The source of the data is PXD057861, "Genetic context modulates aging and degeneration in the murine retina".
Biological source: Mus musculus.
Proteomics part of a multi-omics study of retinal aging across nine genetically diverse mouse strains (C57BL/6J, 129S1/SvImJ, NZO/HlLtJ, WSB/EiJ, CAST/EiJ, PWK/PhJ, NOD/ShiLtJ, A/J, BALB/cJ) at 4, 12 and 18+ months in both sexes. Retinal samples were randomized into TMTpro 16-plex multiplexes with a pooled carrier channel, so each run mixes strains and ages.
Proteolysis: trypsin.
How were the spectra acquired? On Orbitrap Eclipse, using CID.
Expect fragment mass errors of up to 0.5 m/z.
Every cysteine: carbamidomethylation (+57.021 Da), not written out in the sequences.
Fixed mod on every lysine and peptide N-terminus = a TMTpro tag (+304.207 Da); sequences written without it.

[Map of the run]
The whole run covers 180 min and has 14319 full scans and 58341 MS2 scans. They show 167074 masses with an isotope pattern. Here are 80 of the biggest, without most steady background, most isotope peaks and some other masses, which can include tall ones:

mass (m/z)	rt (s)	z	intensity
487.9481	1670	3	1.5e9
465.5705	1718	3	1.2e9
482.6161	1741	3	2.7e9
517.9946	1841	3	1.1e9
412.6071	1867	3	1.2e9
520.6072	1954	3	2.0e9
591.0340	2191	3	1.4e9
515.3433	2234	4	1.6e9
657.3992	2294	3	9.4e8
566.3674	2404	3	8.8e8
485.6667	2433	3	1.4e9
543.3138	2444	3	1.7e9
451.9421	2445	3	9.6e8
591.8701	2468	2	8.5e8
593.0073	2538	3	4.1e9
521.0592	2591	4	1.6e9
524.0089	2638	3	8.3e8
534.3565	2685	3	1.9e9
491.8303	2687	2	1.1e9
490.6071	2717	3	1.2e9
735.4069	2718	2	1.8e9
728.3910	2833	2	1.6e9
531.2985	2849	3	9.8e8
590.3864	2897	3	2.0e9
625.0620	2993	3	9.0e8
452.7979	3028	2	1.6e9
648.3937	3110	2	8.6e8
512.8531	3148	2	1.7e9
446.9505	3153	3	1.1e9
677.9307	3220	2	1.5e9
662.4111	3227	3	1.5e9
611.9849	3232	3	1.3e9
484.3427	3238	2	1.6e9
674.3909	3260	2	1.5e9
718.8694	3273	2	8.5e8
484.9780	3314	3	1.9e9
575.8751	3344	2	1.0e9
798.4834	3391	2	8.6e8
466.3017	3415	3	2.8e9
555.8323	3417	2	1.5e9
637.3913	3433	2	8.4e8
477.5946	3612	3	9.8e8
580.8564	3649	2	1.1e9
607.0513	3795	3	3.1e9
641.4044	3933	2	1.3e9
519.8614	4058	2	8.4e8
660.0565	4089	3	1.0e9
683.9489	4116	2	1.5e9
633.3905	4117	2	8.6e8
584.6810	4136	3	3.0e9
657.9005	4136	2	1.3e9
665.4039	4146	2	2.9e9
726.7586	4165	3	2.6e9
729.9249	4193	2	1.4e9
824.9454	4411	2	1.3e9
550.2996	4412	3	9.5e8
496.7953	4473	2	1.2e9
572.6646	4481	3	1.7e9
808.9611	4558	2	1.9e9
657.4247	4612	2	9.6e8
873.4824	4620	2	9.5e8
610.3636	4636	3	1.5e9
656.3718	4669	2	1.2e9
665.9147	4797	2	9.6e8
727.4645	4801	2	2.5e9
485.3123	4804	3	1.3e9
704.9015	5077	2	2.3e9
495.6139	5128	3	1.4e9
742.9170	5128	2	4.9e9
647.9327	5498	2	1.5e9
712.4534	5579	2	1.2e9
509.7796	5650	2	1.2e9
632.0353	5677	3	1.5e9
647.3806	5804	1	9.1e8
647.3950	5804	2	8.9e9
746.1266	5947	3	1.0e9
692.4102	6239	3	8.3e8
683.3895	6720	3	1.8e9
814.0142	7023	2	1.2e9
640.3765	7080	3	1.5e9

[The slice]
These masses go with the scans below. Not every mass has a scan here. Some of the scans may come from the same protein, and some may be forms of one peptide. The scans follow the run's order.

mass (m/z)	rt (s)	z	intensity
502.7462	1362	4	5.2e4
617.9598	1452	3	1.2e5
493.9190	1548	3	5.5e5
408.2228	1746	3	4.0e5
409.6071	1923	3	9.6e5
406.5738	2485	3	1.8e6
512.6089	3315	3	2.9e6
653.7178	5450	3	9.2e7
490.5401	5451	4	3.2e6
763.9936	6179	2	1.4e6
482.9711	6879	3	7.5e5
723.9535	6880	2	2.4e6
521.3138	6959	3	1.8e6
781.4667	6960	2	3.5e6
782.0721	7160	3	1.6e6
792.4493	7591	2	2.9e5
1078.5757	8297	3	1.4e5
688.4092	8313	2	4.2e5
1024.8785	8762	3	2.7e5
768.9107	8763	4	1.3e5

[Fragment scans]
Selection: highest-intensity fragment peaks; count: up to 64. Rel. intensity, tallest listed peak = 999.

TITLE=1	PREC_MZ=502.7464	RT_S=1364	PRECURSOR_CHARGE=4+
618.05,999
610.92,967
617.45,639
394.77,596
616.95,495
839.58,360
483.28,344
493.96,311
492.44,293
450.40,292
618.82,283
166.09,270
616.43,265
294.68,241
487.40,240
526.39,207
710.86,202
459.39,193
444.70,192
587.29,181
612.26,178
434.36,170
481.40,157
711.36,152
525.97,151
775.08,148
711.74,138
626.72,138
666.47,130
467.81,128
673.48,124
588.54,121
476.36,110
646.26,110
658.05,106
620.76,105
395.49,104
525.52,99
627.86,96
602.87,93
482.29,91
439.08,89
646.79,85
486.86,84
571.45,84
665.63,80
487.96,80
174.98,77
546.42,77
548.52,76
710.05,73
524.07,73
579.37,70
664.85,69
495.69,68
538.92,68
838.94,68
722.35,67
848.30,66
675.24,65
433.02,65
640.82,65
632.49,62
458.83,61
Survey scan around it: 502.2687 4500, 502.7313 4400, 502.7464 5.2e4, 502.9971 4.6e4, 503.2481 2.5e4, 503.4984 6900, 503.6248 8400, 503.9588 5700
Candidate sequences: {"ENEREEEAEQERR": "99%"}
Protein: Neurosecretory protein VGF (Vgf, Q0VGU4)
Peak labels: 174.98 [y1], 294.68 [y4(2+)], 394.77 [y6(2+)], 459.39 [y7(2+)], 524.07 [y8(2+)], 666.47 [y10(2+)], 434.36 [b1], 548.52 [b2], 546.42 [b6(2+)], 610.92 [b7(2+)], 646.26 [b8(2+)], 710.86 [b9(2+)], 775.08 [b10(2+)], 839.58 [b11(2+)], 579.37 [y9-18(2+)]

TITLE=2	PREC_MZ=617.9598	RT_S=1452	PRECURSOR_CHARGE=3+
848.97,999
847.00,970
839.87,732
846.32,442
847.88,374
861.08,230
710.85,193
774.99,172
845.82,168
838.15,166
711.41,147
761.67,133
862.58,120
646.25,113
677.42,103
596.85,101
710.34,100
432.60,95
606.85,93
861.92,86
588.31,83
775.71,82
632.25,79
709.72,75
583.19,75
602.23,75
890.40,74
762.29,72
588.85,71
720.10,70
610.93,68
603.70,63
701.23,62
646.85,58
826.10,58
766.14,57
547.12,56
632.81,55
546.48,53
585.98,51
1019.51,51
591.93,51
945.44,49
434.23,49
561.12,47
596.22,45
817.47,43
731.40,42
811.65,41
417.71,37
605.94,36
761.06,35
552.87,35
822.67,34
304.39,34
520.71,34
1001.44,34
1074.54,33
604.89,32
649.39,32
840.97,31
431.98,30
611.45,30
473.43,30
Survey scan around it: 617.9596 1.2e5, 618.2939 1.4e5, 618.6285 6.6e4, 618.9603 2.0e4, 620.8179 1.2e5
Compared with scan 1, this peptide measures about 156.10 Da lighter. Shared peaks include scan 1's b6(2+), b7(2+), b8(2+), b9(2+), b10(2+) and b11(2+). Shifted by that mass, divided by the ion's charge: scan 1's y10(2+) to 588.31 (y9(2+) here).
Candidate sequences: {"ENEREEEAEQER": "99%"}
Protein: Neurosecretory protein VGF (Vgf, Q0VGU4)
Peak labels: 304.39 [y2], 432.60 [y3], 761.67 [y6], 890.40 [y7], 1019.51 [y8], 588.31 [y9(2+)], 677.42 [b3], 546.48 [b6(2+)], 610.93 [b7(2+)], 646.25 [b8(2+)], 710.85 [b9(2+)], 774.99 [b10(2+)], 839.87 [b11(2+)]

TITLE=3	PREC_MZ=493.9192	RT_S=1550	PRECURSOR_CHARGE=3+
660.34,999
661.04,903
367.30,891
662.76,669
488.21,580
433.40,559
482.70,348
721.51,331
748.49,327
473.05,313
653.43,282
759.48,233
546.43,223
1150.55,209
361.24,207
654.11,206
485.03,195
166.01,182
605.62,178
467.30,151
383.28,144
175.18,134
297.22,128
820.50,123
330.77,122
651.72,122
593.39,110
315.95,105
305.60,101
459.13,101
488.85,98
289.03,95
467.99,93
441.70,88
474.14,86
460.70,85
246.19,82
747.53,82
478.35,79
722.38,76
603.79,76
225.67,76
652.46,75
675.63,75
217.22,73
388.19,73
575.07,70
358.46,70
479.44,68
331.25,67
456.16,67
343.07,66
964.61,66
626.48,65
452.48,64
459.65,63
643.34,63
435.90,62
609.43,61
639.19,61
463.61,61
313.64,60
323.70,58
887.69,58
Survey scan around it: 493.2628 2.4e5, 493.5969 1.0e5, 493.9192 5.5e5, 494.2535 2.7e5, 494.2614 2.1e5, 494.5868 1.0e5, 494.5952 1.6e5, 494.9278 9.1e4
Candidate sequences: {"QCQVNYHAR": "99%"}
Protein: Mitochondrial outer membrane protein SLC25A46 (Slc25a46, Q9CQS4)
Peak labels: 175.18 [y1], 246.19 [y2], 383.28 [y3], 546.43 [y4], 660.34 [y5], 330.77 [y5(2+)], 759.48 [y6], 433.40 [b1], 593.39 [b2], 721.51 [b3], 361.24 [b3(2+)], 820.50 [b4], 467.99 [b5(2+)], 653.43 [b8(2+)], 643.34 [y5-17], 488.21 [p-18(3+)], 722.38 [b3 M+1]

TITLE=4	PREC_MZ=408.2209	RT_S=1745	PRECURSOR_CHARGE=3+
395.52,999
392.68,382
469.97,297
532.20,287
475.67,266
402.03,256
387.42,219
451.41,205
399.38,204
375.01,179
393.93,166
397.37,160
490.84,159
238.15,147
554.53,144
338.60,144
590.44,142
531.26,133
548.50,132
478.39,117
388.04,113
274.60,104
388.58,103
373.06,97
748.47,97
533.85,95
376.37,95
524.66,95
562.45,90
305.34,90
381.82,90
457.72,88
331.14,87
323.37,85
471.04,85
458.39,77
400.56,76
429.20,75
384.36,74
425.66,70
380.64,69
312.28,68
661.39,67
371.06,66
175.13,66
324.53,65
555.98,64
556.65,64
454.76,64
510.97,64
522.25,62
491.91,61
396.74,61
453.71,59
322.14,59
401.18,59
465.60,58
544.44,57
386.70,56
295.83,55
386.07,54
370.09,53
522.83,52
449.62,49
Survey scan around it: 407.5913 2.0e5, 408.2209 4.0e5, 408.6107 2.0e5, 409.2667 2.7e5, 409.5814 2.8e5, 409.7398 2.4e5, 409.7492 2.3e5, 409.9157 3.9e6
Candidate sequences: {"VASADYHR": "98%"}
Protein: Mortality factor 4-like protein 2 (Morf4l2, Q9R0Q4)
Peak labels: 175.13 [y1], 312.28 [y2], 590.44 [y4], 295.83 [y4(2+)], 661.39 [y5], 562.45 [b3], 544.44 [b3-18], 376.37 [a1], 375.01 [y6(2+) or b5(2+)], 748.47 [y6 or b5]

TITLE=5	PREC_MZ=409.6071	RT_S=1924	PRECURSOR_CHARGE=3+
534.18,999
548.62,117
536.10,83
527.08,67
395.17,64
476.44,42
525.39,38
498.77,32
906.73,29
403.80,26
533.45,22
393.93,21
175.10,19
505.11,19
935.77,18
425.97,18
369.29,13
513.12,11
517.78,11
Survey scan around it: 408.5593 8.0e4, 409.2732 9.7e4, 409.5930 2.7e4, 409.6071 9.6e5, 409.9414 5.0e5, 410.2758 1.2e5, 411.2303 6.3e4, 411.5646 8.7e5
Candidate sequences: none found

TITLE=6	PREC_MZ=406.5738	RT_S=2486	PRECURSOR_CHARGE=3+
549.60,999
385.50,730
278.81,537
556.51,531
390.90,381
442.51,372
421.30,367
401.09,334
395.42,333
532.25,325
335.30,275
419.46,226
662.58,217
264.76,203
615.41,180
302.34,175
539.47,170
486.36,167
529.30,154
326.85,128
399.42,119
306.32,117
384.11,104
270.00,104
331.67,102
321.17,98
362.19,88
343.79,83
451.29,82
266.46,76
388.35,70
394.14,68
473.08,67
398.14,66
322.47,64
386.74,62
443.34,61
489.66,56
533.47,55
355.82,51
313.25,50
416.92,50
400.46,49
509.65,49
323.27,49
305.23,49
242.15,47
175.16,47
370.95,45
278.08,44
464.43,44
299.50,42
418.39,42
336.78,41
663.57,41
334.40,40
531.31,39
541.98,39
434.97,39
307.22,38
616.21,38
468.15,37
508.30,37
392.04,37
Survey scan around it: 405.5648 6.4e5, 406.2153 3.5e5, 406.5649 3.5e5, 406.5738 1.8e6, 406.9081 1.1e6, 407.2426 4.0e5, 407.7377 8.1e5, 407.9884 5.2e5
Candidate sequences: {"NHLQFVR": "99%"}
Protein: Lengsin (Lgsn, Q8CIX8)
Peak labels: 421.30 [y3], 549.60 [y4], 662.58 [y5], 419.46 [b1], 556.51 [b2], 278.81 [b2(2+)], 335.30 [b3(2+)], 399.42 [b4(2+)], 539.47 [b2-17], 663.57 [y5 M+1]

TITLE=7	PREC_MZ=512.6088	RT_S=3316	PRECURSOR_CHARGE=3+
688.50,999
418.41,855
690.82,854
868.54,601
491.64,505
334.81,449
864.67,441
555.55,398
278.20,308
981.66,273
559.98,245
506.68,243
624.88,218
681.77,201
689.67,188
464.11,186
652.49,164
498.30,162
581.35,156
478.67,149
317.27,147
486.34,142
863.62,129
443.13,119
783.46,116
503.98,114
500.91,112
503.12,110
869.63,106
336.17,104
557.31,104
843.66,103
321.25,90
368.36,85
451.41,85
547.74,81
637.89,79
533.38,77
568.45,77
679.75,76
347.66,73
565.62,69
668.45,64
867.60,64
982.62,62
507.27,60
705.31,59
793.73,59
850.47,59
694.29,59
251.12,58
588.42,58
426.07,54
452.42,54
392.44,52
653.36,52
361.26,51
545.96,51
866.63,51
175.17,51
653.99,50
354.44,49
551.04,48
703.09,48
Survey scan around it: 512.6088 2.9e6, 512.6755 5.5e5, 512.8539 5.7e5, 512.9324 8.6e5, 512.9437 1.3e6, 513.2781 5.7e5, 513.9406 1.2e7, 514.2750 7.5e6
Candidate sequences: {"FEATDLHGVSR": "99%"}
Protein: Lengsin (Lgsn, Q8CIX8)
Peak labels: 175.17 [y1], 361.26 [y3], 418.41 [y4], 555.55 [y5], 278.20 [y5(2+)], 668.45 [y6], 334.81 [y6(2+)], 783.46 [y7], 392.44 [y7(2+)], 443.13 [y8(2+)], 478.67 [y9(2+)], 581.35 [b2], 652.49 [b3], 868.54 [b5], 981.66 [b6], 491.64 [b6(2+)], 559.98 [b7(2+)], 588.42 [b8(2+)], 637.89 [b9(2+)], 681.77 [b10(2+)], 506.68 [p-18(3+)], 653.36 [b3 M+1], 869.63 [b5 M+1], 982.62 [b6 M+1]

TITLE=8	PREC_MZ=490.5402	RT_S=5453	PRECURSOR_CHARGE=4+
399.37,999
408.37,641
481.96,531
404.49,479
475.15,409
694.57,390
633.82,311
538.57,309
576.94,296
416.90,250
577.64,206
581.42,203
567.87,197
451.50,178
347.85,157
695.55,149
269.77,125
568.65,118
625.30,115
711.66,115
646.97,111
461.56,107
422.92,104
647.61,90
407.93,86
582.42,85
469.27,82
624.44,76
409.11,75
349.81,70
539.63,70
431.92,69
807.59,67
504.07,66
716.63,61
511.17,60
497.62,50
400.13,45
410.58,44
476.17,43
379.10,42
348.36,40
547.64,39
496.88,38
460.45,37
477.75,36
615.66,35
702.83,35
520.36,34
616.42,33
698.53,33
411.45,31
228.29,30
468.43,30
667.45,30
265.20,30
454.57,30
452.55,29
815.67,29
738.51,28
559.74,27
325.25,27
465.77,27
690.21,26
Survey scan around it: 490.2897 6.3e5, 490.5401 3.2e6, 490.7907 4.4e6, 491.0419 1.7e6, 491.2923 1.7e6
Candidate sequences: {"YLILNATQAESK": "99%"}
Protein: 14-3-3 protein beta/alpha (Ywhab, Q9CQV8)
Peak labels: 451.50 [y1], 538.57 [y2], 269.77 [y2(2+)], 667.45 [y3], 738.51 [y4], 576.94 [y8(2+)], 633.82 [y9(2+)], 690.21 [y10(2+)], 468.43 [b1], 581.42 [b2], 694.57 [b3], 807.59 [b4], 404.49 [b4(2+)], 461.56 [b5(2+)], 646.97 [b9(2+)], 711.66 [b10(2+)], 452.55 [y1 M+1], 539.63 [y2 M+1], 582.42 [b2 M+1], 695.55 [b3 M+1]

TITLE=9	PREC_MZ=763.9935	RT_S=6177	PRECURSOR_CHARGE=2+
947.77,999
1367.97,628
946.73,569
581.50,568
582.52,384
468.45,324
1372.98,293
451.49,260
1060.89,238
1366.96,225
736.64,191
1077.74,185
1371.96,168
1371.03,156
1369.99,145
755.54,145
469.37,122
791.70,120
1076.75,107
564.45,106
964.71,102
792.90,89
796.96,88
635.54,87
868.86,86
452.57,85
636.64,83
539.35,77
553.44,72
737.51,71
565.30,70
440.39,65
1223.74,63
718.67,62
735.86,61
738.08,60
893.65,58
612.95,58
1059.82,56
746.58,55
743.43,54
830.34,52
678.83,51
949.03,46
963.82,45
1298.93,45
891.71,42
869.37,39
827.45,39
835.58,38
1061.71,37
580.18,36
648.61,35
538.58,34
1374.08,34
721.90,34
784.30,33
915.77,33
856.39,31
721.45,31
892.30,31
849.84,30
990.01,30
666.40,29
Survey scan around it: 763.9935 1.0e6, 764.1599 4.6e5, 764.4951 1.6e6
Candidate sequences: {"YLPLTALK": "99%"}
Protein: Retinol dehydrogenase (Rdh8, D3Z6W3)
Peak labels: 451.49 [y1], 564.45 [y2], 635.54 [y3], 736.64 [y4], 849.84 [y5], 946.73 [y6], 1059.82 [y7], 468.45 [b1], 581.50 [b2], 791.70 [b4], 963.82 [b6], 1076.75 [b7], 718.67 [y4-18], 440.39 [a1], 553.44 [a2], 452.57 [y1 M+1], 469.37 [b1 M+1], 737.51 [y4 M+1]

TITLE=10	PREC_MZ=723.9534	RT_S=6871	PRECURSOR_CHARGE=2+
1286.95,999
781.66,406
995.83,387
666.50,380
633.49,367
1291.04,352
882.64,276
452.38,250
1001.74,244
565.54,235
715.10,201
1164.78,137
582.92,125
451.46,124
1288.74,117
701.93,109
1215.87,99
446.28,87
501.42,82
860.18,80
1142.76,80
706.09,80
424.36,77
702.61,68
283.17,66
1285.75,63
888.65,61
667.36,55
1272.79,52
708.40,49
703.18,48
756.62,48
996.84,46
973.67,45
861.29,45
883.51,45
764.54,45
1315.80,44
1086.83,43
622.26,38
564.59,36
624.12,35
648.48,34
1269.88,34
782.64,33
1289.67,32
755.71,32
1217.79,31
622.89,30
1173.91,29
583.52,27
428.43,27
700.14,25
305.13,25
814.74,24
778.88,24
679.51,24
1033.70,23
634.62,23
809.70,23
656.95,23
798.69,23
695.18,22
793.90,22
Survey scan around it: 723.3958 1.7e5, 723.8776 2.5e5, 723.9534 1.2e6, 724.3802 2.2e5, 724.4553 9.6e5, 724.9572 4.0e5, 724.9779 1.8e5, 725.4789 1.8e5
Candidate sequences: {"FLTPPLLSVR": "99%"}
Protein: AP-2 complex subunit alpha-1 (Ap2a1, P17426)
Peak labels: 781.66 [y7], 882.64 [y8], 995.83 [y9], 452.38 [b1], 565.54 [b2], 666.50 [b3], 973.67 [b6], 1086.83 [b7], 1173.91 [b8], 1272.79 [b9], 764.54 [y7-17], 648.48 [b3-18], 424.36 [a1], 715.10 [p-18(2+)], 667.36 [b3 M+1], 782.64 [y7 M+1], 883.51 [y8 M+1], 996.84 [y9 M+1]

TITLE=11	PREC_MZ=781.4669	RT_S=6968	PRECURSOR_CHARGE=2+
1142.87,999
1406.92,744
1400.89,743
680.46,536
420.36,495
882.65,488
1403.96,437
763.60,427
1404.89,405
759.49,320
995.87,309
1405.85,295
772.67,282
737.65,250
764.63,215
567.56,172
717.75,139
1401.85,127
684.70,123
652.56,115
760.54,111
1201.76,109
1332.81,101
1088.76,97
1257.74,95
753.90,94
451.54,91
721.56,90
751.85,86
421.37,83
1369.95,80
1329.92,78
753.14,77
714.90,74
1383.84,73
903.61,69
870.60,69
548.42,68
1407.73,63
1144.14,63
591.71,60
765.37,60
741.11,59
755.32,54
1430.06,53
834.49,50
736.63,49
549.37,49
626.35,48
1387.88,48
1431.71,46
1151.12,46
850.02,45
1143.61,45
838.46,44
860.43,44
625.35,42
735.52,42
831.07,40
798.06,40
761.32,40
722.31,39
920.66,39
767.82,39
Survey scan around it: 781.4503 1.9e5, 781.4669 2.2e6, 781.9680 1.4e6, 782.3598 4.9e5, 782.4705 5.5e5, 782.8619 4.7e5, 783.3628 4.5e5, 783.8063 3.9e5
Against scan 10, this peptide measures about 115.03 Da heavier. Recurring here: scan 10's y8 and y9. Moved by the same mass: that scan's b1 to 567.56 (b2 here), b2 to 680.46 (b3 here), b6 to 1088.76 (b7 here), b7 to 1201.76 (b8 here), b9 to 1387.88 (b10 here).
Candidate sequences: {"DFLTPPLLSVR": "99%"}
Protein: AP-2 complex subunit alpha-1 (Ap2a1, P17426)
Peak labels: 684.70 [y6], 882.65 [y8], 995.87 [y9], 1142.87 [y10], 420.36 [b1], 567.56 [b2], 680.46 [b3], 1088.76 [b7], 1201.76 [b8], 1387.88 [b10], 763.60 [b4-18], 1369.95 [b10-18], 652.56 [a3], 772.67 [p-18(2+)], 421.37 [b1 M+1], 764.63 [b4-18 M+1]

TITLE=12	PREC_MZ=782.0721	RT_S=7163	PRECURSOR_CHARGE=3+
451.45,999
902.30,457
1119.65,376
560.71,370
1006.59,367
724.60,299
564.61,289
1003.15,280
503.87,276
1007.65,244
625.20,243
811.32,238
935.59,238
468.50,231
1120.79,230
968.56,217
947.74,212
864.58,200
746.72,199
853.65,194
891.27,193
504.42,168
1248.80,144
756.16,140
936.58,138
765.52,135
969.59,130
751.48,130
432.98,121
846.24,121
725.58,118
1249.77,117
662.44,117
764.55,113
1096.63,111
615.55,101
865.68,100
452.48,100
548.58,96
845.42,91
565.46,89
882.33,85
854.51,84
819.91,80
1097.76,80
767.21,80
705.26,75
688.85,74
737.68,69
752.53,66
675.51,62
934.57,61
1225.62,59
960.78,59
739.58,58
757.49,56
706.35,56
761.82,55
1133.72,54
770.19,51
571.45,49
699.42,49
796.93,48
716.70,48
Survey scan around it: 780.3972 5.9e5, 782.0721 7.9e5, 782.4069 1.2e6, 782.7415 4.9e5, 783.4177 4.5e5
Candidate sequences: {"MEDALAALEQDECLK": "99%"}
Protein: Lengsin (Lgsn, Q8CIX8)
Peak labels: 451.45 [y1], 564.61 [y2], 724.60 [y3], 853.65 [y4], 968.56 [y5], 1096.63 [y6], 1225.62 [y7], 751.48 [b4], 864.58 [b5], 935.59 [b6], 1006.59 [b7], 503.87 [b7(2+)], 1119.65 [b8], 560.71 [b8(2+)], 1248.80 [b9], 625.20 [b9(2+)], 746.72 [b11(2+)], 811.32 [b12(2+)], 891.27 [b13(2+)], 947.74 [b14(2+)], 662.44 [b3-18], 737.68 [b11-18(2+)], 452.48 [y1 M+1], 725.58 [y3 M+1], 752.53 [b4 M+1], 854.51 [y4 M+1], 865.68 [b5 M+1], 936.58 [b6 M+1], 969.59 [y5 M+1], 1007.65 [b7 M+1], 1097.76 [y6 M+1], 1120.79 [b8 M+1], 1249.77 [b9 M+1]

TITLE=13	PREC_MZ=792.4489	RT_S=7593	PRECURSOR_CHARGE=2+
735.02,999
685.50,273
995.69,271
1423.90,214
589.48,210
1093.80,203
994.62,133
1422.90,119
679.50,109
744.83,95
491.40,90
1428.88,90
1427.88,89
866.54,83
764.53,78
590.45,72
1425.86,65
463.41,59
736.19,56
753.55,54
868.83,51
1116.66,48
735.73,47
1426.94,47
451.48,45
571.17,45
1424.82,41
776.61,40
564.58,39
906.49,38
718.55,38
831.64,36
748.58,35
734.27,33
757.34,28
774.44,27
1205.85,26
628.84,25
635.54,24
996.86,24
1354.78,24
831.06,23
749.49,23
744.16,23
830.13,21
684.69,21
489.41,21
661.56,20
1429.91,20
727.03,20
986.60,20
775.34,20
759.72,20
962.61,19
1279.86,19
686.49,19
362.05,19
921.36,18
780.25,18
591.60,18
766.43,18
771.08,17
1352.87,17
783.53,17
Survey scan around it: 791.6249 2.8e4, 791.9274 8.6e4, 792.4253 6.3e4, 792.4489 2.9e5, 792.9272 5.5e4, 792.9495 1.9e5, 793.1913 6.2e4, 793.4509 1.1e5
Candidate sequences: {"WVYLEPIFGR": "99%"}
Protein: Cytoplasmic dynein 2 heavy chain 1 (Dync2h1, Q45VK7)
Peak labels: 589.48 [y5], 718.55 [y6], 831.64 [y7], 994.62 [y8], 1093.80 [y9], 491.40 [b1], 590.45 [b2], 753.55 [b3], 866.54 [b4], 995.69 [b5], 1205.85 [b7], 1352.87 [b8], 463.41 [a1], 591.60 [b2 M+1], 996.86 [b5 M+1]

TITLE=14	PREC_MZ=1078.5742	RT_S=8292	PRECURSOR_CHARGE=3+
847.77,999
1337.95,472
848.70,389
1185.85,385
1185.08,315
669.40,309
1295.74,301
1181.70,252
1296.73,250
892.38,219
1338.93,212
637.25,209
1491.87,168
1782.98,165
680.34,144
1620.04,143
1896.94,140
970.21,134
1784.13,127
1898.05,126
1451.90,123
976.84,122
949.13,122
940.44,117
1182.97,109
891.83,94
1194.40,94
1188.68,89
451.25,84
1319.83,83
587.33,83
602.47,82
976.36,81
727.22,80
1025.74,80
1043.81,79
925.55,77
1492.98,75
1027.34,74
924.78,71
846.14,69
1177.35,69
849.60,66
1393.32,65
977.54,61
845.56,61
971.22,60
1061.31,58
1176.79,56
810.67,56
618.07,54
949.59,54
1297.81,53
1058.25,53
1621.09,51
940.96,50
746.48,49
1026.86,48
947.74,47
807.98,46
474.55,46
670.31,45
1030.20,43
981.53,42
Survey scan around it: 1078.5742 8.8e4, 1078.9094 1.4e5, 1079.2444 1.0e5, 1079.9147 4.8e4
Candidate sequences: {"VFEPFTGVNPVQYNPYTEPLWK": "99%"}
Protein: Cytoplasmic dynein 2 heavy chain 1 (Dync2h1, Q45VK7)
Peak labels: 451.25 [y1], 637.25 [y2], 847.77 [y4], 976.84 [y5], 1337.95 [y8], 669.40 [y8(2+)], 1451.90 [y9], 807.98 [y10(2+)], 970.21 [y13(2+)], 1027.34 [y14(2+)], 680.34 [b3], 924.78 [b5], 1025.74 [b6], 1181.70 [b8], 1295.74 [b9], 1491.87 [b11], 746.48 [b11(2+)], 1620.04 [b12], 810.67 [b12(2+)], 1782.98 [b13], 892.38 [b13(2+)], 1896.94 [b14], 949.13 [b14(2+)], 1194.40 [b18(2+)], 1319.83 [y8-18], 1185.08 [b18-18(2+)], 940.44 [b14-18(2+) or b14-17(2+)], 848.70 [y4 M+1], 1026.86 [b6 M+1], 1296.73 [b9 M+1], 1338.93 [y8 M+1], 1492.98 [b11 M+1], 1621.09 [b12 M+1], 1784.13 [b13 M+1], 1898.05 [b14 M+1]

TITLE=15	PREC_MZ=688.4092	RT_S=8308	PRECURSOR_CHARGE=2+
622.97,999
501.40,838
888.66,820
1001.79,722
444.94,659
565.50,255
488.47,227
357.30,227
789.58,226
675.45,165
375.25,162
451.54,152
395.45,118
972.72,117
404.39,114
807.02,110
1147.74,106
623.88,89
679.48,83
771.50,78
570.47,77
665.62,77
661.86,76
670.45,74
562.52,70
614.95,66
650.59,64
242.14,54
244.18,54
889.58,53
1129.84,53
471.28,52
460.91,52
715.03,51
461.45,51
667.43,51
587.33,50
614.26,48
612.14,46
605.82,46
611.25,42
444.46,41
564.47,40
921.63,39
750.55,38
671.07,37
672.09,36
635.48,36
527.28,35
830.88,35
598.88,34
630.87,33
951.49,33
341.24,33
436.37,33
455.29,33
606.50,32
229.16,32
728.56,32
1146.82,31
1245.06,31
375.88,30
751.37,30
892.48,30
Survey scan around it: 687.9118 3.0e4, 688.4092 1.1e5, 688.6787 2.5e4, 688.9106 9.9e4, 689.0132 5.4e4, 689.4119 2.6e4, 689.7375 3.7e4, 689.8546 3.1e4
Candidate sequences: {"VSALNVLQDL": "99%"}
Protein: Electrogenic aspartate/glutamate antiporter SLC25A12, mitochondrial (Slc25a12, Q8BH59)
Peak labels: 375.25 [y3], 488.47 [y4], 587.33 [y5], 972.72 [y9], 404.39 [b1], 562.52 [b3], 675.45 [b4], 789.58 [b5], 888.66 [b6], 1001.79 [b7], 1129.84 [b8], 229.16 [y2-18], 357.30 [y3-18], 471.28 [y4-17], 570.47 [y5-17], 771.50 [b5-18], 679.48 [p-18(2+)], 889.58 [b6 M+1]

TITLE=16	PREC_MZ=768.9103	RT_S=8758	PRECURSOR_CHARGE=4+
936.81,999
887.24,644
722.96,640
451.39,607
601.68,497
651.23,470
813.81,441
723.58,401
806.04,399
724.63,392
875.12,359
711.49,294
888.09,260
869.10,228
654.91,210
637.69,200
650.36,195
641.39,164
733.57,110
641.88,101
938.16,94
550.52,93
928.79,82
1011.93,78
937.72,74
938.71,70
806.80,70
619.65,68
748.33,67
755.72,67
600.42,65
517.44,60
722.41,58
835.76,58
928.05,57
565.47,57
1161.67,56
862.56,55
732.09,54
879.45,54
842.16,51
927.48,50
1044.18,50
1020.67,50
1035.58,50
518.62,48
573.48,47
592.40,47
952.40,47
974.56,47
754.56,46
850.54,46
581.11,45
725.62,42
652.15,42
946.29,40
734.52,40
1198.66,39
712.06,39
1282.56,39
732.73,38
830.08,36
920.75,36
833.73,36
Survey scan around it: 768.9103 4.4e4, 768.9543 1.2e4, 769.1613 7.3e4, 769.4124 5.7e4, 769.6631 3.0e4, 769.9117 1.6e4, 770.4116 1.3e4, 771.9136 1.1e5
Candidate sequences: {"ASTDLQDYTYYFVPAPWLSVK": "99%"}
Protein: AP-2 complex subunit alpha-1 (Ap2a1, P17426) (or a close relative)
Peak labels: 451.39 [y1], 550.52 [y2], 637.69 [y3], 601.68 [y8(2+)], 651.23 [y9(2+)], 806.04 [y11(2+)], 938.16 [y13(2+)], 920.75 [b6], 1035.58 [b7], 1198.66 [b8], 732.09 [b10(2+)], 813.81 [b11(2+)], 887.24 [b12(2+)], 1020.67 [b15(2+)], 619.65 [y3-18], 733.57 [y4-17], 722.96 [b10-18(2+)], 936.81 [y5 or b13(2+)], 734.52 [y4-17 M+1]

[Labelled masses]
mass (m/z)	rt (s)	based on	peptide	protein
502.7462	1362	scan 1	ENEREEEAEQERR	Vgf
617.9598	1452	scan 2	ENEREEEAEQER	Vgf
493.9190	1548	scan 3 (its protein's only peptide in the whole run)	QCQVNYHAR	Slc25a46 (rests on one peptide)
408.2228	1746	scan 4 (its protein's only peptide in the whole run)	VASADYHR	Morf4l2 (rests on one peptide)
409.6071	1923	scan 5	unknown	-
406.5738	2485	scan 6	NHLQFVR	Lgsn
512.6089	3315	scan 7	FEATDLHGVSR	Lgsn
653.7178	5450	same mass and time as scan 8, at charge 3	YLILNATQAESK	Ywhab
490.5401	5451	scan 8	YLILNATQAESK	Ywhab
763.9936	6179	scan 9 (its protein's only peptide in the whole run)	YLPLTALK	Rdh8 (rests on one peptide)
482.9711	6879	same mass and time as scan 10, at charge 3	FLTPPLLSVR	Ap2a1
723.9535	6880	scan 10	FLTPPLLSVR	Ap2a1
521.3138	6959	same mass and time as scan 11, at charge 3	DFLTPPLLSVR	Ap2a1
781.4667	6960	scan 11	DFLTPPLLSVR	Ap2a1
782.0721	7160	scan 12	MEDALAALEQDECLK	Lgsn
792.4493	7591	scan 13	WVYLEPIFGR	Dync2h1
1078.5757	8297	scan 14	VFEPFTGVNPVQYNPYTEPLWK	Dync2h1
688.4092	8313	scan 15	VSALNVLQDL	Slc25a12
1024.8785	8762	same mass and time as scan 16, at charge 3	ASTDLQDYTYYFVPAPWLSVK	Ap2a1 (or a close relative)
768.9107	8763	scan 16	ASTDLQDYTYYFVPAPWLSVK	Ap2a1 (or a close relative)

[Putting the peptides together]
- Scans 1 and 2: 2 peptides of Neurosecretory protein VGF (Vgf, Q0VGU4). These scans cover residues 362-374 of its 617 residues.
- Scans 6, 7 and 12: 3 peptides of Lengsin (Lgsn, Q8CIX8). These scans cover residues 137-154 and 513-527 of its 563 residues.
- Scans 10, 11 and 16: 3 peptides of AP-2 complex subunit alpha-1 (Ap2a1, P17426). These scans cover residues 240-260 and 833-843 of its 977 residues. 1 of the peptides could also come from a close relative.
- Scans 13 and 14: 2 peptides of Cytoplasmic dynein 2 heavy chain 1 (Dync2h1, Q45VK7). These scans cover residues 361-382 and 1349-1358 of its 4306 residues.